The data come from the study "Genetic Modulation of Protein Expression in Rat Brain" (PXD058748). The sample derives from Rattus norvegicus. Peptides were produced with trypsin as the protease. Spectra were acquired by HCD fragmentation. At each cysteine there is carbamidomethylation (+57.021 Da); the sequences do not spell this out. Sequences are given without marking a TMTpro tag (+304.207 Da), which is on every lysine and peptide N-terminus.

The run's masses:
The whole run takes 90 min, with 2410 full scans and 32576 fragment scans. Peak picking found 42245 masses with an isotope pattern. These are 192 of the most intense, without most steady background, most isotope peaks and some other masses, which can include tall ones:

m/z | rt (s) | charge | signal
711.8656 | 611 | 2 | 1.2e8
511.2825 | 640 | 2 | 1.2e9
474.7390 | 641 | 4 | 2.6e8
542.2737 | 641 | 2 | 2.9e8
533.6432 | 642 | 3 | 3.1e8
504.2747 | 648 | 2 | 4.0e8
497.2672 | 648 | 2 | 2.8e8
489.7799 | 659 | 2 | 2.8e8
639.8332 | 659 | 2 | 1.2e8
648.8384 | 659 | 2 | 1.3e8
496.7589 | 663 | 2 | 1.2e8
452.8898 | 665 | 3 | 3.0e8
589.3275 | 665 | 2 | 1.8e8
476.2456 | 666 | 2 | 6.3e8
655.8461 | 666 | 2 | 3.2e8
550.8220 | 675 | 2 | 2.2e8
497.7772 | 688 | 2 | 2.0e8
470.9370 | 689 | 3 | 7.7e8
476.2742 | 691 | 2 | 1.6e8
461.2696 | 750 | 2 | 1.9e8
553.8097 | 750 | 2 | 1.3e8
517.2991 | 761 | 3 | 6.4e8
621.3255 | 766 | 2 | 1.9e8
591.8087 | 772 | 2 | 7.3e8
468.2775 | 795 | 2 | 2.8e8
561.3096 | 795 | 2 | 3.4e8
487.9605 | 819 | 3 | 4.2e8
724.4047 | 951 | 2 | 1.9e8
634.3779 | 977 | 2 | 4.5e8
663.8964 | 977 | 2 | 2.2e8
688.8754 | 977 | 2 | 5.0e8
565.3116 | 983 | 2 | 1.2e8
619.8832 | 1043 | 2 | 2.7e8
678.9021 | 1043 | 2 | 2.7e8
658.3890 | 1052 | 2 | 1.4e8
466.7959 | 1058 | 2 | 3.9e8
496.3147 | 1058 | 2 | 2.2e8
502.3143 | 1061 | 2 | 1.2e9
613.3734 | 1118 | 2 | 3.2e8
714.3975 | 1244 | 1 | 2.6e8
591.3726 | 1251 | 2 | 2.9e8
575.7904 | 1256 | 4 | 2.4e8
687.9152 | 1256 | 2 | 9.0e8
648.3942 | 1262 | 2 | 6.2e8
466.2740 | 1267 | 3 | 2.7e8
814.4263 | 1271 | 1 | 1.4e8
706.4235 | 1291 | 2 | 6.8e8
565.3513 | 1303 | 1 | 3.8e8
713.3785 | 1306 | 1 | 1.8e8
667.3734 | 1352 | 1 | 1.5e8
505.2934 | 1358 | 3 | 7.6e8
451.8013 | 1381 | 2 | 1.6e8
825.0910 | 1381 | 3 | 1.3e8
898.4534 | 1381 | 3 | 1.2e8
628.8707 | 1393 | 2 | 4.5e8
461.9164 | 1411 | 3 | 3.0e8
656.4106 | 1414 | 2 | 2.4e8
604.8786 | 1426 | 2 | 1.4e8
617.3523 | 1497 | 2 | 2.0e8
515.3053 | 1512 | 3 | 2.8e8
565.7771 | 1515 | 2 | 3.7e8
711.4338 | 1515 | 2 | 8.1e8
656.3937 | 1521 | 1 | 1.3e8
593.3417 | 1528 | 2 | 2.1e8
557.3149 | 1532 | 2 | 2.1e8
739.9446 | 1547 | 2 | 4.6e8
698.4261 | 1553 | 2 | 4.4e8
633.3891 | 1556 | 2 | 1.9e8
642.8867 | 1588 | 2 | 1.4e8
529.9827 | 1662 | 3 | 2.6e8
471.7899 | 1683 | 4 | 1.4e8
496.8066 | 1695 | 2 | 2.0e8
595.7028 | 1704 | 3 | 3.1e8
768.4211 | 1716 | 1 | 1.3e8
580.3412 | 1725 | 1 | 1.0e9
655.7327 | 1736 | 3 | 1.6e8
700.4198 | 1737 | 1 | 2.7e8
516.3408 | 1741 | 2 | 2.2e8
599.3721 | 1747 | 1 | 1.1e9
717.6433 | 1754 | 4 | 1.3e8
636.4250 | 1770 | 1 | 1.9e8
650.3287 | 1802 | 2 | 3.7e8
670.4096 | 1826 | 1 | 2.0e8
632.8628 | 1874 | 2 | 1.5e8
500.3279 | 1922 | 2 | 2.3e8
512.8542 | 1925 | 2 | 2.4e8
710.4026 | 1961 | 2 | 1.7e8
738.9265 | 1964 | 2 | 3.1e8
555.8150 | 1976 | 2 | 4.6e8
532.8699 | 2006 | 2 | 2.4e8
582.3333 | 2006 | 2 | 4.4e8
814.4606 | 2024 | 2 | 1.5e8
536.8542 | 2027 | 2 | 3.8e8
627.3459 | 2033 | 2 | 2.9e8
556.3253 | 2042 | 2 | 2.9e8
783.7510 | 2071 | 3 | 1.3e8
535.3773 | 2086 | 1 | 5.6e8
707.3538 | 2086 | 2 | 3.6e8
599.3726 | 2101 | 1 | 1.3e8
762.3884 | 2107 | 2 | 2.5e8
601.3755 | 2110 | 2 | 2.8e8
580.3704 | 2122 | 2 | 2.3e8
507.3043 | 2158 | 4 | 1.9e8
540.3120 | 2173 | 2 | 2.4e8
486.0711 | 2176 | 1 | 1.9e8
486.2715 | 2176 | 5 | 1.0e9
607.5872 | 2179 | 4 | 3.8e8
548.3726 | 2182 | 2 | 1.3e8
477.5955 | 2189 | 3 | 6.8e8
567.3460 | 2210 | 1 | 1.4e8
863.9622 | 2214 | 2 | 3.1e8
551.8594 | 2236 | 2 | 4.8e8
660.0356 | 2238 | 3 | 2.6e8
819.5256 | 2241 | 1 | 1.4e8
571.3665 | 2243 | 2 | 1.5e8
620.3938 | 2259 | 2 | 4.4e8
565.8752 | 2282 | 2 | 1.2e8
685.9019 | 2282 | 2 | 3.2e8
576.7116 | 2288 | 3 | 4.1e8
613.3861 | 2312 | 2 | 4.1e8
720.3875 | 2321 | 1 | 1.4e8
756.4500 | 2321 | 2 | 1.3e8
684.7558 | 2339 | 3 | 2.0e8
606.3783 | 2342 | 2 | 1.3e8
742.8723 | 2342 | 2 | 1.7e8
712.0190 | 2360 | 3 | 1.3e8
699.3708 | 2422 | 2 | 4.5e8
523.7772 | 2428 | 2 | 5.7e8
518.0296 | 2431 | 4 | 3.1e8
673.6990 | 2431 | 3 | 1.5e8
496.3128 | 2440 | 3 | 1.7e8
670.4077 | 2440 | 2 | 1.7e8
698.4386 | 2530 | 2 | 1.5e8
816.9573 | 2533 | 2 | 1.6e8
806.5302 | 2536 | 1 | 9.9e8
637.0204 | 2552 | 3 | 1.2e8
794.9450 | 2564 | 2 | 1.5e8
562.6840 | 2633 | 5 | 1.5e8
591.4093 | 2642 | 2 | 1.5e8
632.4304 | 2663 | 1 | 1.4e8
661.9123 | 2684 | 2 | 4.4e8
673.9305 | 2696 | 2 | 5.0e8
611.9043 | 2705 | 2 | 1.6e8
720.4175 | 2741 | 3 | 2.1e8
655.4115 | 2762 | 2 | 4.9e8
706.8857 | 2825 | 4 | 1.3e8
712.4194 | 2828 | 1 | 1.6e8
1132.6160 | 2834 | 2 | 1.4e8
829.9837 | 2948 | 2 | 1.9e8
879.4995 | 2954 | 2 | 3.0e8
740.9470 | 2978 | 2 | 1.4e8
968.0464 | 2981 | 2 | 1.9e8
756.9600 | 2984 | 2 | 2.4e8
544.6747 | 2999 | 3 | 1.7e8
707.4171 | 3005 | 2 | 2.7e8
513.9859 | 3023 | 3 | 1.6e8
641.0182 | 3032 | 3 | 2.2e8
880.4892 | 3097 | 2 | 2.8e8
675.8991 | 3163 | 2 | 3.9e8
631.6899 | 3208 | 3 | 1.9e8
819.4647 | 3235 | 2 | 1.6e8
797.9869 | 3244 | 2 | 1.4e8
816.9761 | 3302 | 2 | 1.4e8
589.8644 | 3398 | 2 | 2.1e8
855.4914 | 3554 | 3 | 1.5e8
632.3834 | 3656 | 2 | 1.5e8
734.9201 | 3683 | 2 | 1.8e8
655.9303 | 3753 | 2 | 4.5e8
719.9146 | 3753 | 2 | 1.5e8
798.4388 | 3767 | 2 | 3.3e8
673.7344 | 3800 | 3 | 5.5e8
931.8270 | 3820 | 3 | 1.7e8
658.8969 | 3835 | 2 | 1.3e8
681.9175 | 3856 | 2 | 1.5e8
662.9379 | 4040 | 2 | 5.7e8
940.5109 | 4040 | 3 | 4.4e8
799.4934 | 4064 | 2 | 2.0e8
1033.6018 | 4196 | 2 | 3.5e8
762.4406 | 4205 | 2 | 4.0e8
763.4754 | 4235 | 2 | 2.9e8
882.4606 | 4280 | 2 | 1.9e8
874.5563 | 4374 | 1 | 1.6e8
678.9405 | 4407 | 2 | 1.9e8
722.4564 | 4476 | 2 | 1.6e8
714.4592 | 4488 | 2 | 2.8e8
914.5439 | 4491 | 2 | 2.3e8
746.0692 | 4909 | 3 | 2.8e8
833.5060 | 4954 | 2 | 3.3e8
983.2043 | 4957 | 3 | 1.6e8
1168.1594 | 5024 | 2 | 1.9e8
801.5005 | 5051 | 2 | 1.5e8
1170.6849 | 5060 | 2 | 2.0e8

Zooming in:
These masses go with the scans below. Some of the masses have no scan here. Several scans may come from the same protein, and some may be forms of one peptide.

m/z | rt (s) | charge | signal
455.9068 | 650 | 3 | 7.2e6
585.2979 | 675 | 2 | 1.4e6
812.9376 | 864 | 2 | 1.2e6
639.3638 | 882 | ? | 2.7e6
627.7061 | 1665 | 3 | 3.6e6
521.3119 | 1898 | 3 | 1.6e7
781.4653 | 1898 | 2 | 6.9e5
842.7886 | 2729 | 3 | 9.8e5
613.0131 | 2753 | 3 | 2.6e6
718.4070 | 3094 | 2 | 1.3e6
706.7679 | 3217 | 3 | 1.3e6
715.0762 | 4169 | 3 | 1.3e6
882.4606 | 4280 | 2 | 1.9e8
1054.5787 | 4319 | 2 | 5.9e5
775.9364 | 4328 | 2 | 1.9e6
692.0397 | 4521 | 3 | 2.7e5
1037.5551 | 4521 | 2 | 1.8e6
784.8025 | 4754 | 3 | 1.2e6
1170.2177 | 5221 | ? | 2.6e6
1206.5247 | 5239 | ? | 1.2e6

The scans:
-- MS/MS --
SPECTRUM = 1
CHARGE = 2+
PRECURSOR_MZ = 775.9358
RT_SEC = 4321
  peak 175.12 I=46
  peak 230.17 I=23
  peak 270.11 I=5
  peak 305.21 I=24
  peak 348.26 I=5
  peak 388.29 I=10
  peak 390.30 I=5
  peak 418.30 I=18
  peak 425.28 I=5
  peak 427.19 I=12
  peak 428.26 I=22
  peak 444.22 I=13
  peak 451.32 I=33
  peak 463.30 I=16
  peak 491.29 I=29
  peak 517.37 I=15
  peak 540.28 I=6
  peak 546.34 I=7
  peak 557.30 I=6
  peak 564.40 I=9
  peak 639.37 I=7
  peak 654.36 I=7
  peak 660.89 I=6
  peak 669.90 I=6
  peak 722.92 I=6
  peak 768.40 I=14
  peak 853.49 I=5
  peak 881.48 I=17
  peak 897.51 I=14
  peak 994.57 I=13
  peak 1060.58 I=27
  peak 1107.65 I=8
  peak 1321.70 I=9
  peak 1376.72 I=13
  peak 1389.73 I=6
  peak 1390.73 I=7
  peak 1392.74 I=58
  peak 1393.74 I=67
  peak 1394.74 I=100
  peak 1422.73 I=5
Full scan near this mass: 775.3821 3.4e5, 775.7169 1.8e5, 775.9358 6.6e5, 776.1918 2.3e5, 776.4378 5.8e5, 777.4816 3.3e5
Shortlist:
  WYGGILLGPDR: 0.99
Source protein: Protein IMPACT (Impact, Q5GFD9)
Peak identities: 175.12 [y1], 444.22 [y4], 557.30 [y5], 897.51 [y9], 1060.58 [y10], 491.29 [b1], 654.36 [b2], 768.40 [b4], 881.48 [b5], 994.57 [b6], 1107.65 [b7], 427.19 [y4-NH3], 540.28 [y5-NH3], 463.30 [a1], 853.49 [a5], 270.11 [internal GPD], 305.21 [whole tag]

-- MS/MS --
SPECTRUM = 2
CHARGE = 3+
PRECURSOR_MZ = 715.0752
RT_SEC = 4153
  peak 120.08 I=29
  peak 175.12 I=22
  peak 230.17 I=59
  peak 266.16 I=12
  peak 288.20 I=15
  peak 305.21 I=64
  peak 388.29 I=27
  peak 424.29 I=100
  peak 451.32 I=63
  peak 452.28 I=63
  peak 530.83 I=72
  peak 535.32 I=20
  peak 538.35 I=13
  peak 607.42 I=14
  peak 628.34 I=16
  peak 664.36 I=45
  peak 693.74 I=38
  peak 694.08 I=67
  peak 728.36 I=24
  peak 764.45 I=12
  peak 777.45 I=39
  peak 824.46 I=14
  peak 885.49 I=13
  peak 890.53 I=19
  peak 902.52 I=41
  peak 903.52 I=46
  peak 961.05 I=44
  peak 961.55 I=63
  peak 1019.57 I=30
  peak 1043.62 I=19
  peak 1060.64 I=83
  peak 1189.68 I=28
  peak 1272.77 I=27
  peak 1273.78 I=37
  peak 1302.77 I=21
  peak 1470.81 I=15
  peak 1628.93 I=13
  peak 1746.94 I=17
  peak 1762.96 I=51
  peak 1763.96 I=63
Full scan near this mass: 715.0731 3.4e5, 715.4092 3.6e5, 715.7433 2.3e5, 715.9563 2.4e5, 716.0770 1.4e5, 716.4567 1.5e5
Shortlist:
  FM(ox)ELLEPLNERK: 0.99
Source protein: Spectrin beta chain (Sptbn1, A6JQC5)
Peak identities: 451.32 [y1], 607.42 [y2], 1060.64 [y6], 530.83 [y6²⁺], 1189.68 [y7], 1302.77 [y8], 452.28 [b1], 728.36 [b3], 1043.62 [y6-NH3], 535.32 [b2-CH4SO], 664.36 [b3-CH4SO], 777.45 [b4-CH4SO], 890.53 [b5-CH4SO], 1019.57 [b6-CH4SO], 424.29 [a1], 693.74 [prec-CH4SO³⁺], 120.08 [immonium F], 305.21 [whole tag], 694.08 [prec-CH4SO³⁺+i]

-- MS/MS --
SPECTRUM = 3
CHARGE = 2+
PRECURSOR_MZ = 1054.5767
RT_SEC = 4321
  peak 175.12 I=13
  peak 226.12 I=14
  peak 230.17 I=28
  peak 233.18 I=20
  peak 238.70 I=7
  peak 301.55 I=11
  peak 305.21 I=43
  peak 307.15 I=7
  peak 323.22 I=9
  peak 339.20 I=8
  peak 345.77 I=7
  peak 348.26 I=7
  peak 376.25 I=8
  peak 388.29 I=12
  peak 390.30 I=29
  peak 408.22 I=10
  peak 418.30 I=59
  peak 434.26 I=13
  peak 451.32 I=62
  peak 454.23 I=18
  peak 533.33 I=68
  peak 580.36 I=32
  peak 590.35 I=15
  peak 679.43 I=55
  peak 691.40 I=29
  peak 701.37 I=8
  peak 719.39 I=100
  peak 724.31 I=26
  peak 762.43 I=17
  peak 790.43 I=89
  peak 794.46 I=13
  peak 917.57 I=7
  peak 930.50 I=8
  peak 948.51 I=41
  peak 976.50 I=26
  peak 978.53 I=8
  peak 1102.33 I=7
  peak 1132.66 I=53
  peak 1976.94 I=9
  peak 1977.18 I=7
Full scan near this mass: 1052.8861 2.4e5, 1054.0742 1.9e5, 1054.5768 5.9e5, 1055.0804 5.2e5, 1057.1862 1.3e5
Shortlist:
  LDGEAWPGALDVEK: 0.99
Source protein: WW and C2 domain containing 2 (Wwc2, D4AEJ5)
Peak identities: 451.32 [y1], 580.36 [y2], 679.43 [y3], 794.46 [y4], 1132.66 [y8], 418.30 [b1], 533.33 [b2], 590.35 [b3], 719.39 [b4], 790.43 [b5], 976.50 [b6], 701.37 [b4-H2O], 390.30 [a1], 691.40 [a4], 762.43 [a5], 948.51 [a6], 226.12 [internal PGA], 339.20 [internal PGAL], 454.23 [internal PGALD], 305.21 [whole tag]

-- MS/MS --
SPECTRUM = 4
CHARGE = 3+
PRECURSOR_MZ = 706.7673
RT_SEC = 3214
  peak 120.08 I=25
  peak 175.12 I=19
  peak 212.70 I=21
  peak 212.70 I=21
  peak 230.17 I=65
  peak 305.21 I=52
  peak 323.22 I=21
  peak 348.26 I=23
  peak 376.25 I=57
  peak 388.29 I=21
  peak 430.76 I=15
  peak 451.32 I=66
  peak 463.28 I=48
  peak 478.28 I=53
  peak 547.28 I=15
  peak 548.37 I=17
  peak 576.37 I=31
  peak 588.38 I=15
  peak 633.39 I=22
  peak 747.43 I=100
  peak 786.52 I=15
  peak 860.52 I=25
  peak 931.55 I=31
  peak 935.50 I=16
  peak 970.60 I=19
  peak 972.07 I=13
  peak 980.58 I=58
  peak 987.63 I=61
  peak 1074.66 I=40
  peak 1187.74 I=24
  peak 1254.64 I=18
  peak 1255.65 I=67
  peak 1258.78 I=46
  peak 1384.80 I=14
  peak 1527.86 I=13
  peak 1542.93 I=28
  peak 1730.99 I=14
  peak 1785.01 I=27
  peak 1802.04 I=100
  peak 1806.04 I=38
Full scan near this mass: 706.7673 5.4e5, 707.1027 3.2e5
Shortlist:
  ASIGNIALSPSPVRK: 0.99
Source protein: SH3-containing GRB2-like protein 3-interacting protein 1 (Sgip1, P0DJJ3)
Peak identities: 451.32 [y1], 987.63 [y6], 1074.66 [y7], 1187.74 [y8], 1258.78 [y9], 1542.93 [y12], 376.25 [b1], 463.28 [b2], 576.37 [b3], 633.39 [b4], 747.43 [b5], 860.52 [b6], 931.55 [b7], 786.52 [y4-NH3], 970.60 [y6-NH3], 348.26 [a1], 548.37 [a3], 305.21 [whole tag]

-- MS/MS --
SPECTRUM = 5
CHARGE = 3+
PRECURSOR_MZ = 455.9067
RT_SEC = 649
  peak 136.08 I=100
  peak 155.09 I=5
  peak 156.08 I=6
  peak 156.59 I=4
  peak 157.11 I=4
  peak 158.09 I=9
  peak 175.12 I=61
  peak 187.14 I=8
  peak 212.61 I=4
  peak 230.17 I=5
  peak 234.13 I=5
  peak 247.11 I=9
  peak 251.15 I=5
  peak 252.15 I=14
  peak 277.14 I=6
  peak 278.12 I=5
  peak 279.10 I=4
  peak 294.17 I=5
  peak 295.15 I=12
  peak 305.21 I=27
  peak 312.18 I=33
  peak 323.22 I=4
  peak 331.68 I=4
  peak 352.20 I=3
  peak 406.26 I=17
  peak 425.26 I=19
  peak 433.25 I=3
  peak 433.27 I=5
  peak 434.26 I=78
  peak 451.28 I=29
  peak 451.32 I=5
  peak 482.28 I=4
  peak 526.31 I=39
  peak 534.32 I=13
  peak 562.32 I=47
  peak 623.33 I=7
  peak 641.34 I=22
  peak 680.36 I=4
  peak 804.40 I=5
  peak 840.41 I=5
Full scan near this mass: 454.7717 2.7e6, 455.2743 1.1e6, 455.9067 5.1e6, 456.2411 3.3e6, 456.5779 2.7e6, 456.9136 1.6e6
Shortlist:
  EQYDTIHR: 0.99
Source protein: Pre-mRNA-splicing factor CWC22 homolog (LOC134479416, A0ABK0LKE9)
Peak identities: 175.12 [y1], 312.18 [y2], 156.59 [y2²⁺], 425.26 [y3], 526.31 [y4], 641.34 [y5], 804.40 [y6], 434.26 [b1], 562.32 [b2], 840.41 [b4], 157.11 [y1-H2O], 158.09 [y1-NH3], 294.17 [y2-H2O], 295.15 [y2-NH3], 623.33 [y5-H2O], 406.26 [a1], 534.32 [a2], 251.15 [internal IH], 279.10 [internal YD], 352.20 [internal TIH], 136.08 [immonium Y], 305.21 [whole tag]

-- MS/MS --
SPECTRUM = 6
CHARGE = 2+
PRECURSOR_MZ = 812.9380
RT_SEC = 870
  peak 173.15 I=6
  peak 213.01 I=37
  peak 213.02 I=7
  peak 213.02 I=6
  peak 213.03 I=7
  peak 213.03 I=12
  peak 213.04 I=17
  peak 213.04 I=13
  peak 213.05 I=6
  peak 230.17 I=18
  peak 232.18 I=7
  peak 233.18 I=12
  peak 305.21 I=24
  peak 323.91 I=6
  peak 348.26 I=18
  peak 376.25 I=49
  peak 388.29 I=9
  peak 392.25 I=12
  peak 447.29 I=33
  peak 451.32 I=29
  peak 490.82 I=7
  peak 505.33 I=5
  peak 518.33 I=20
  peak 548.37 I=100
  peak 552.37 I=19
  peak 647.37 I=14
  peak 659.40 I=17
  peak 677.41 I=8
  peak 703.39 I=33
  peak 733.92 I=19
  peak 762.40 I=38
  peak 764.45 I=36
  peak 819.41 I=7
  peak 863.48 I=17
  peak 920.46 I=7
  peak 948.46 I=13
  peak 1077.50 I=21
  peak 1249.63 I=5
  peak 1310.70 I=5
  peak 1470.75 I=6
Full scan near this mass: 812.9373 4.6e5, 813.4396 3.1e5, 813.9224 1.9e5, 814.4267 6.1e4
Shortlist:
  AAAEDGEEPK: 0.99
Source protein: DNA repair nuclease/redox regulator APEX1 (Apex1, P43138)
Peak identities: 451.32 [y1], 548.37 [y2], 677.41 [y3], 863.48 [y5], 1249.63 [y9], 376.25 [b1], 447.29 [b2], 518.33 [b3], 647.37 [b4], 762.40 [b5], 819.41 [b6], 948.46 [b7], 1077.50 [b8], 659.40 [y3-H2O], 348.26 [a1], 920.46 [a7], 305.21 [whole tag]

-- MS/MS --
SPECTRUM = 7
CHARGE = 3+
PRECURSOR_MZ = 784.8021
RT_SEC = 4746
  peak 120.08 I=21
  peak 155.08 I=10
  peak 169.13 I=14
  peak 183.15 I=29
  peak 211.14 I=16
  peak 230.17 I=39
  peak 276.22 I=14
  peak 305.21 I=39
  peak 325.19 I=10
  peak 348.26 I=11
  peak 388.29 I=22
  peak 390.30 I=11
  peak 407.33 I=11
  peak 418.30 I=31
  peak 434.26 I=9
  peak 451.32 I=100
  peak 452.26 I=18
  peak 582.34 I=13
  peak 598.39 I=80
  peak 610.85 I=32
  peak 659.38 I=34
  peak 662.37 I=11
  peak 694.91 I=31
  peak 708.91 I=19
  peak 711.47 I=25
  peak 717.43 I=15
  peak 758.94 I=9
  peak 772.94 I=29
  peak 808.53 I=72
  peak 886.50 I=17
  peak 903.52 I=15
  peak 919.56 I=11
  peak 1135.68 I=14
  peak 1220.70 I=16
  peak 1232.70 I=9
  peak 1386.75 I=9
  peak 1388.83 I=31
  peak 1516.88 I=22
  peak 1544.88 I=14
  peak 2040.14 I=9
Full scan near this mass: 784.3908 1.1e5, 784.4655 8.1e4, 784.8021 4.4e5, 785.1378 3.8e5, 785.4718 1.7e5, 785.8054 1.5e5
Shortlist:
  IAREEIFGPVQPLFK: 0.99
Source protein: Aldehyde dehydrogenase X, mitochondrial (Aldh1b1, Q66HF8)
Peak identities: 451.32 [y1], 598.39 [y2], 711.47 [y3], 808.53 [y4], 418.30 [b1], 903.52 [b5], 452.26 [b5²⁺], 582.34 [b7²⁺], 1220.70 [b8], 610.85 [b8²⁺], 659.38 [b9²⁺], 708.91 [b10²⁺], 1544.88 [b11], 772.94 [b11²⁺], 919.56 [y5-NH3], 886.50 [b5-NH3], 390.30 [a1], 1516.88 [a11], 155.08 [internal GP], 183.15 [internal PL-CO], 211.14 [internal PL], 325.19 [internal PVQ], 120.08 [immonium F], 305.21 [whole tag]

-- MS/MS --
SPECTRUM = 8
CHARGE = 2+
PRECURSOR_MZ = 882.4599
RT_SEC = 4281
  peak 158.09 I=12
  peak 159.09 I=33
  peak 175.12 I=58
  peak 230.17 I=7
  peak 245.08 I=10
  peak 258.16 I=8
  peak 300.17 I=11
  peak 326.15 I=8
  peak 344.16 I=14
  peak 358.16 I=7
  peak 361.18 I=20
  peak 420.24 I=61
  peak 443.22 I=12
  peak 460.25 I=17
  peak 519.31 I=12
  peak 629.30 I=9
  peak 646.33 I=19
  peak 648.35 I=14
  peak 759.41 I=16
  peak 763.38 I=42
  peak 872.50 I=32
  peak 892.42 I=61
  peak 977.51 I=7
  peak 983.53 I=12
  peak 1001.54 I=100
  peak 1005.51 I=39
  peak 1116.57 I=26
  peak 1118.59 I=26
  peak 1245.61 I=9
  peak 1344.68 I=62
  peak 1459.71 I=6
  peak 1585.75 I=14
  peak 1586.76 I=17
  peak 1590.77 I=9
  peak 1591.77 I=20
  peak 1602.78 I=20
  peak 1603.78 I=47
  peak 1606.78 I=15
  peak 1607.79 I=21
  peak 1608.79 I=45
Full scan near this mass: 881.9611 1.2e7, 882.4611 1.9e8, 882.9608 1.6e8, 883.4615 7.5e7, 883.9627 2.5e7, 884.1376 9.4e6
Shortlist:
  DVEDEILWVGER: 0.99
Source protein: Spectrin beta chain (Sptbn1, A6JQC5)
Peak identities: 175.12 [y1], 361.18 [y3], 460.25 [y4], 646.33 [y5], 759.41 [y6], 872.50 [y7], 1001.54 [y8], 1116.57 [y9], 1245.61 [y10], 1344.68 [y11], 420.24 [b1], 519.31 [b2], 648.35 [b3], 763.38 [b4], 892.42 [b5], 1005.51 [b6], 1118.59 [b7], 158.09 [y1-NH3], 344.16 [y3-NH3], 443.22 [y4-NH3], 629.30 [y5-NH3], 983.53 [y8-H2O], 977.51 [a6], 245.08 [internal ED], 300.17 [internal LW], 358.16 [internal DEI], 159.09 [immonium W]

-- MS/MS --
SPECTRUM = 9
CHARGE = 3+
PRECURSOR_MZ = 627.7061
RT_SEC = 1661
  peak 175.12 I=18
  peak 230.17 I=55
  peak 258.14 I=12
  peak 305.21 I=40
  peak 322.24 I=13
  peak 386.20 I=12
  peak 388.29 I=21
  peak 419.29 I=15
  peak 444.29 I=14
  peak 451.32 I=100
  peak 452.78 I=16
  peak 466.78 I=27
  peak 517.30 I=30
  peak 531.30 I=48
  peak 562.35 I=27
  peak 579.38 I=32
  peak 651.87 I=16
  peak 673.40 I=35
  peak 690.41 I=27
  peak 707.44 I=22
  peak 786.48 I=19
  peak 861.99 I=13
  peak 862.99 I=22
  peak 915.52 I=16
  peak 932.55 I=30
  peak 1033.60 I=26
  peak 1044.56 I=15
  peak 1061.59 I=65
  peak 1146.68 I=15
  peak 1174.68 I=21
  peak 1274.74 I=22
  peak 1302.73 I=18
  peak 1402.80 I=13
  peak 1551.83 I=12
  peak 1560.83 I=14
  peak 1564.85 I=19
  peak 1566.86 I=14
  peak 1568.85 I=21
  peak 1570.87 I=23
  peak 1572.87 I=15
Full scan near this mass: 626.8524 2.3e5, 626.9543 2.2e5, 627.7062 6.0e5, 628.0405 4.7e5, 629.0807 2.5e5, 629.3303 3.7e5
Shortlist:
  RTQLEEIQQK: 0.99
Source protein: SEC14 domain and spectrin repeat-containing protein 1 (Sestd1, B5DFL9)
Peak identities: 451.32 [y1], 579.38 [y2], 707.44 [y3], 932.55 [b5], 466.78 [b5²⁺], 1061.59 [b6], 531.30 [b6²⁺], 1174.68 [b7], 1302.73 [b8], 651.87 [b8²⁺], 562.35 [y2-NH3], 1402.80 [y9-H2O], 673.40 [b3-NH3], 786.48 [b4-NH3], 915.52 [b5-NH3], 1044.56 [b6-NH3], 1033.60 [a6], 1146.68 [a7], 1274.74 [a8], 305.21 [whole tag]

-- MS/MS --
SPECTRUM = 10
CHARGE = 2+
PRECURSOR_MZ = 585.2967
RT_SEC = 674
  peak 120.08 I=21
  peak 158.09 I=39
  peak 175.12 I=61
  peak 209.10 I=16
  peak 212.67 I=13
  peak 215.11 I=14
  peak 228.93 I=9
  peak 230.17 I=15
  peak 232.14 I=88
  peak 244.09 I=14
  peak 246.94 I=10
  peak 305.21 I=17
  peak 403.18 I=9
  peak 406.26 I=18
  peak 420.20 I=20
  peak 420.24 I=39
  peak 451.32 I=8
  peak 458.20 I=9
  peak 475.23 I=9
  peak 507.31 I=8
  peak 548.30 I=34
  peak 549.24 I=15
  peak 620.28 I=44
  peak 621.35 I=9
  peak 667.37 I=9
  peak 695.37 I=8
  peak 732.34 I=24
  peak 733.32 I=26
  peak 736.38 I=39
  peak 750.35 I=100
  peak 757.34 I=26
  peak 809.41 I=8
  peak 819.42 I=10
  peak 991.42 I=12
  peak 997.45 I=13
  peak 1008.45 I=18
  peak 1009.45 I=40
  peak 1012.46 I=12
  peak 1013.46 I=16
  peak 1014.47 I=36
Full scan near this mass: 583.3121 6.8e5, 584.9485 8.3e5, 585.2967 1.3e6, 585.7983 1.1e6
Shortlist:
  DQFNEGR: 0.90
Source protein: Phospholipid-transporting ATPase ABCA3 (Abca3, A0A0G2K1Q8)
Peak identities: 175.12 [y1], 232.14 [y2], 475.23 [y4], 750.35 [y6], 420.24 [b1], 548.30 [b2], 695.37 [b3], 809.41 [b4], 158.09 [y1-NH3], 215.11 [y2-NH3], 458.20 [y4-NH3], 732.34 [y6-H2O], 733.32 [y6-NH3], 667.37 [a3], 244.09 [internal NE], 120.08 [immonium F], 305.21 [whole tag]
Likely co-fragmented peptide: TTNDM(ox)IHAENMR, charge 3, m/z 584.95; its peaks: 420.20 [y3], 507.31 [b2], 549.24 [y4], 620.28 [y5], 621.35 [b3], 736.38 [b4], 757.34 [y6]

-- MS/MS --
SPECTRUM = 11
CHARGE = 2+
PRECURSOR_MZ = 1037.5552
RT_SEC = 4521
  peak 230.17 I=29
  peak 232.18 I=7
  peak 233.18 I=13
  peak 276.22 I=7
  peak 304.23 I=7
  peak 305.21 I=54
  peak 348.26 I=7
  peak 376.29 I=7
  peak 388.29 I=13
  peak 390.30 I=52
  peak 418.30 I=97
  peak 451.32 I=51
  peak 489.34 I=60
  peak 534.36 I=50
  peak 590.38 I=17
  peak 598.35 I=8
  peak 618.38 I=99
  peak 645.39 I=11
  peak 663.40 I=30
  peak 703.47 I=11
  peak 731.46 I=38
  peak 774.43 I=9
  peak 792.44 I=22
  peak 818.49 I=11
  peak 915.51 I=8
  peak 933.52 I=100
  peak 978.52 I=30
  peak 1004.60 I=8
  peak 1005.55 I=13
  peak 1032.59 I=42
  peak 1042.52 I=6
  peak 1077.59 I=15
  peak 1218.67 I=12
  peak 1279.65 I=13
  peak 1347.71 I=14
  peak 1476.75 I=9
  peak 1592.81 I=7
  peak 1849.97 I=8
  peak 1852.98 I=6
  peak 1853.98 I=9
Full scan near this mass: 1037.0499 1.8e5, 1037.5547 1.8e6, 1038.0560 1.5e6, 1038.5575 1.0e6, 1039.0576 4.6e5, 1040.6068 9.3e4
Shortlist:
  LAEISDVWEEM(ox)K: 0.99
Source protein: Spectrin beta chain (Sptbn1, A6JQC5)
Peak identities: 451.32 [y1], 598.35 [y2], 1042.52 [y5], 418.30 [b1], 489.34 [b2], 618.38 [b3], 731.46 [b4], 818.49 [b5], 933.52 [b6], 1032.59 [b7], 1218.67 [b8], 1347.71 [b9], 1476.75 [b10], 534.36 [y2-CH4SO], 663.40 [y3-CH4SO], 792.44 [y4-CH4SO], 978.52 [y5-CH4SO], 1077.59 [y6-CH4SO], 1279.65 [y8-CH4SO], 1592.81 [y11-CH4SO], 915.51 [b6-H2O], 390.30 [a1], 590.38 [a3], 703.47 [a4], 1004.60 [a7], 1005.55 [prec-CH4SO²⁺], 305.21 [whole tag]

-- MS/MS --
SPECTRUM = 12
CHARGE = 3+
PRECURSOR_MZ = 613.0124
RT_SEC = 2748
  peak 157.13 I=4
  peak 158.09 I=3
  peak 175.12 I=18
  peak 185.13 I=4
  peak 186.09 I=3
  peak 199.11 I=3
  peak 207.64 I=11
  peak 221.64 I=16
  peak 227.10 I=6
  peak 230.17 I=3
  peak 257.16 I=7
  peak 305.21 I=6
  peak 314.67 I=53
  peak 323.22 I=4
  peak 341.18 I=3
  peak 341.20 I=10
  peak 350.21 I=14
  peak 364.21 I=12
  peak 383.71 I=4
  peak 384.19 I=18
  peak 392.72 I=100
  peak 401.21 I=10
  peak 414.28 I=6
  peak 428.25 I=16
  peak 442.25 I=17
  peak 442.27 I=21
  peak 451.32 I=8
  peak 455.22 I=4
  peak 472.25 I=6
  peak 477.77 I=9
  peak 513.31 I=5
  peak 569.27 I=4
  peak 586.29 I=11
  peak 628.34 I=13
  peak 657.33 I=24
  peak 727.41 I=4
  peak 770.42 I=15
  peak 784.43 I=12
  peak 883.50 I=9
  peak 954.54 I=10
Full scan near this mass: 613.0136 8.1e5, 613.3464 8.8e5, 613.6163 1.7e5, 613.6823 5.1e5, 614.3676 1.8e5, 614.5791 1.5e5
Shortlist:
  HADVGVALLANAPER: 0.99
Source protein: Endoplasmic reticulum transmembrane helix translocase (Atp13a1, A6KAB6)
Peak identities: 175.12 [y1], 401.21 [y3], 472.25 [y4], 586.29 [y5], 657.33 [y6], 770.42 [y7], 442.27 [b1], 221.64 [b1²⁺], 513.31 [b2], 257.16 [b2²⁺], 628.34 [b3], 314.67 [b3²⁺], 727.41 [b4], 364.21 [b4²⁺], 784.43 [b5], 392.72 [b5²⁺], 883.50 [b6], 442.25 [b6²⁺], 954.54 [b7], 477.77 [b7²⁺], 158.09 [y1-NH3], 384.19 [y3-NH3], 455.22 [y4-NH3], 569.27 [y5-NH3], 383.71 [b5-H2O²⁺], 414.28 [a1], 157.13 [internal AL-CO], 185.13 [internal AL], 186.09 [internal AN], 199.11 [internal PE-CO], 227.10 [internal PE], 305.21 [whole tag]

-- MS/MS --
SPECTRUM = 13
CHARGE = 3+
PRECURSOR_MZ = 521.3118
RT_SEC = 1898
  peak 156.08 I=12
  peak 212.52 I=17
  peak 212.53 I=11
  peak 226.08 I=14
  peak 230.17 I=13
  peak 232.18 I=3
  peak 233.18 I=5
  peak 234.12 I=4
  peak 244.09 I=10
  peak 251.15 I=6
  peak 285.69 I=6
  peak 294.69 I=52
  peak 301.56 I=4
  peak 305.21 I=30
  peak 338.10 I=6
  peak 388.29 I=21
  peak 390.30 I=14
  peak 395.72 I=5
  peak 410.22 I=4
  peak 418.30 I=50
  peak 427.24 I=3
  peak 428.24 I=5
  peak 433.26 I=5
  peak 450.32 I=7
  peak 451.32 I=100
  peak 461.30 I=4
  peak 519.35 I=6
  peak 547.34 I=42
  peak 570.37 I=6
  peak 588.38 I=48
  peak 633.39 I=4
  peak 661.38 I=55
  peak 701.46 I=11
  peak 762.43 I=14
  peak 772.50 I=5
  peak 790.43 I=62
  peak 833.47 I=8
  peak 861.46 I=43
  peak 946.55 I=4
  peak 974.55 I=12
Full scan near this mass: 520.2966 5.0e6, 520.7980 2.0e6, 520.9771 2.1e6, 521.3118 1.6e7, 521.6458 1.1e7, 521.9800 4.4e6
Shortlist:
  LENEALHK: 0.99
Source protein: Shootin-1 (Shtn1, A0MZ67)
Peak identities: 451.32 [y1], 588.38 [y2], 294.69 [y2²⁺], 701.46 [y3], 772.50 [y4], 418.30 [b1], 547.34 [b2], 661.38 [b3], 790.43 [b4], 861.46 [b5], 974.55 [b6], 570.37 [y2-H2O], 390.30 [a1], 519.35 [a2], 633.39 [a3], 762.43 [a4], 833.47 [a5], 946.55 [a6], 226.08 [internal EN-H2O], 244.09 [internal EN], 251.15 [internal LH], 305.21 [whole tag]

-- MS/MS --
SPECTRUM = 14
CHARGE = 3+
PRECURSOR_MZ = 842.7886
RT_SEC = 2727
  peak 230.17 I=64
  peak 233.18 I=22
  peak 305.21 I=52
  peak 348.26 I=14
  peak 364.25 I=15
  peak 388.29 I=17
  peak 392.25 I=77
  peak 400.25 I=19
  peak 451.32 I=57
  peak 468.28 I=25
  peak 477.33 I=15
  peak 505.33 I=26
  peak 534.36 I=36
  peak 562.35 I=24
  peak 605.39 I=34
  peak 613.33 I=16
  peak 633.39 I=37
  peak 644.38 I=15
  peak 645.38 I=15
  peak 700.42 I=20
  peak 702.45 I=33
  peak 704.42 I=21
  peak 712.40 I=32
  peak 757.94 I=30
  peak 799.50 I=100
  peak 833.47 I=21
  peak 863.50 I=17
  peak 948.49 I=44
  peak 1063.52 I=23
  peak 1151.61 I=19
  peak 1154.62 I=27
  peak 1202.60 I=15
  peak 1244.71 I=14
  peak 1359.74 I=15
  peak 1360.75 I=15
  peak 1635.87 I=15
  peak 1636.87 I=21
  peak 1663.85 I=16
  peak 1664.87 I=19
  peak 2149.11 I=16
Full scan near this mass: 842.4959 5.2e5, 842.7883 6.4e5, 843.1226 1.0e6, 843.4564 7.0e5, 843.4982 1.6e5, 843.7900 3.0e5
Shortlist:
  SIGAAEDDRPYLAPPAM(ox)K: 0.99
Source protein: SH3 and multiple ankyrin repeat domains protein 1 (Shank1, Q9WV48)
Peak identities: 451.32 [y1], 863.50 [y5], 392.25 [b1], 505.33 [b2], 562.35 [b3], 633.39 [b4], 704.42 [b5], 833.47 [b6], 948.49 [b7], 1063.52 [b8], 1663.85 [b13], 702.45 [y4-CH4SO], 799.50 [y5-CH4SO], 1202.60 [b9-NH3], 364.25 [a1], 477.33 [a2], 534.36 [a3], 605.39 [a4], 1635.87 [a13], 305.21 [whole tag], 1636.87 [a13+i], 1664.87 [b13+i]

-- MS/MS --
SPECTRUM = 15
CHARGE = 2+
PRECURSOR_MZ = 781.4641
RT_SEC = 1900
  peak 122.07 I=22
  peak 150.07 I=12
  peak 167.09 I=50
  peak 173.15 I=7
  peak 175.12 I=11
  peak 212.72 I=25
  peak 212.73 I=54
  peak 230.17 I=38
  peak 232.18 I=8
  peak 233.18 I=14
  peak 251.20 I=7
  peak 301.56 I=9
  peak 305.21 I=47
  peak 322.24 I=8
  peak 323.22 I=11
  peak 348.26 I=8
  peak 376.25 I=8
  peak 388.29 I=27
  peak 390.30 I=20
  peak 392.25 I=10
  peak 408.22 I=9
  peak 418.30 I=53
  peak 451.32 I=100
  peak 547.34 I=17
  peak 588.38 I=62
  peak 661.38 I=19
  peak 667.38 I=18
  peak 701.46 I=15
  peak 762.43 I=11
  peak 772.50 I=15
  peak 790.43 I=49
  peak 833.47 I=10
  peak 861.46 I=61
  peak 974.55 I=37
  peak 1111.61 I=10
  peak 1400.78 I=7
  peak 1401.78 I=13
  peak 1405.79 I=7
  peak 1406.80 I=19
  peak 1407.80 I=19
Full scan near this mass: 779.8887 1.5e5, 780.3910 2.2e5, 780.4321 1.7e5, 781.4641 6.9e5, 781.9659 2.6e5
The same neutral mass as scan 13, in a different charge state and at about the same time. The peaks in common include scan 13's b3, b4, b5, b6, y1, y2, y3 and y4.
Shortlist:
  LENEALHK: 0.99
Source protein: Shootin-1 (Shtn1, A0MZ67)
Peak identities: 451.32 [y1], 588.38 [y2], 701.46 [y3], 772.50 [y4], 418.30 [b1], 547.34 [b2], 661.38 [b3], 790.43 [b4], 861.46 [b5], 974.55 [b6], 1111.61 [b7], 390.30 [a1], 762.43 [a4], 833.47 [a5], 305.21 [whole tag]

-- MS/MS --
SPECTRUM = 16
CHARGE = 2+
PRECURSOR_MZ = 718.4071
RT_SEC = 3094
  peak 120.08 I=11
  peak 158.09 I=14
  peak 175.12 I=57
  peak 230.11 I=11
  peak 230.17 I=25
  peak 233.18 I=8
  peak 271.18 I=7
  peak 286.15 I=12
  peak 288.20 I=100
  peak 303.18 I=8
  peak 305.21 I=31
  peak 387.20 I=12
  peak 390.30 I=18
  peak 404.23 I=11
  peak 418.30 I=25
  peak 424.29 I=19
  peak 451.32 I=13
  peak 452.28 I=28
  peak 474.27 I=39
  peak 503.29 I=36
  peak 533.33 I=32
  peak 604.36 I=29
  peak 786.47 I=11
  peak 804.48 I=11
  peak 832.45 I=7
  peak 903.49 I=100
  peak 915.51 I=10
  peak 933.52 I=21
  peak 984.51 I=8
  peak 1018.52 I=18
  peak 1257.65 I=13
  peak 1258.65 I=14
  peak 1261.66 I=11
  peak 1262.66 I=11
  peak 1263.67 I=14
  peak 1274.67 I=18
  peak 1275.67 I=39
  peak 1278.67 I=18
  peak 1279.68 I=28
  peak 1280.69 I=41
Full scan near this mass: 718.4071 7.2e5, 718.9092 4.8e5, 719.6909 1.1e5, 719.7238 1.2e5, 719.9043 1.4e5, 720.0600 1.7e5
Shortlist:
  IDALSEVTQR: 0.99
Source protein: Kelch repeat and BTB (POZ) domain containing 2 (Predicted), isoform CRA_a (Kbtbd2, A6K117)
Peak identities: 175.12 [y1], 303.18 [y2], 404.23 [y3], 503.29 [y4], 832.45 [y7], 903.49 [y8], 1018.52 [y9], 418.30 [b1], 533.33 [b2], 604.36 [b3], 804.48 [b5], 933.52 [b6], 158.09 [y1-NH3], 286.15 [y2-NH3], 387.20 [y3-NH3], 786.47 [b5-H2O], 915.51 [b6-H2O], 390.30 [a1], 230.11 [internal TQ], 305.21 [whole tag]

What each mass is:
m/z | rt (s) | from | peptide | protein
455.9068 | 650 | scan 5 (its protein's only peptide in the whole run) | EQYDTIHR | Pre-mRNA-splicing factor CWC22 homolog (A0ABK0LKE9) (rests on one peptide)
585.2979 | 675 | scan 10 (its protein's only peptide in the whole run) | DQFNEGR | Abca3 (rests on one peptide)
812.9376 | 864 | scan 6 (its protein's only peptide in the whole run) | AAAEDGEEPK | Apex1 (rests on one peptide)
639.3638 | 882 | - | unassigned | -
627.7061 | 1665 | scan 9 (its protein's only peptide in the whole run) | RTQLEEIQQK | Sestd1 (rests on one peptide)
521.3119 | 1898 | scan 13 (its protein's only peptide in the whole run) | LENEALHK | Shtn1 (rests on one peptide)
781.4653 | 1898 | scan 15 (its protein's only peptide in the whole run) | LENEALHK | Shtn1 (rests on one peptide)
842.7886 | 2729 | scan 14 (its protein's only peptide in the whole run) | SIGAAEDDRPYLAPPAM(ox)K | Shank1 (rests on one peptide)
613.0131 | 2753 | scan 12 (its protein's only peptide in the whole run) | HADVGVALLANAPER | Atp13a1 (rests on one peptide)
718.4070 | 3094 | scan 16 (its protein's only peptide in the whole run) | IDALSEVTQR | Kbtbd2 (rests on one peptide)
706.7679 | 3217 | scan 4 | ASIGNIALSPSPVRK | Sgip1
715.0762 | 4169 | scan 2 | FM(ox)ELLEPLNERK | Sptbn1
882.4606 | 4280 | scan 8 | DVEDEILWVGER | Sptbn1
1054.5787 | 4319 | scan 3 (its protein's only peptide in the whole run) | LDGEAWPGALDVEK | Wwc2 (rests on one peptide)
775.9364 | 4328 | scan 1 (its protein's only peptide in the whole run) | WYGGILLGPDR | Impact (rests on one peptide)
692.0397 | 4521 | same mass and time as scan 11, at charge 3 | LAEISDVWEEM(ox)K | Sptbn1
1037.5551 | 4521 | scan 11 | LAEISDVWEEM(ox)K | Sptbn1
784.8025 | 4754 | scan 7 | IAREEIFGPVQPLFK | Aldh1b1
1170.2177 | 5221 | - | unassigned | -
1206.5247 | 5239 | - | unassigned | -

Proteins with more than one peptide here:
- Scans 2, 8 and 11: 3 peptides of Spectrin beta chain (Sptbn1, A6JQC5). These scans cover residues 1037-1048, 1467-1478 and 1493-1504 of its 2363 residues.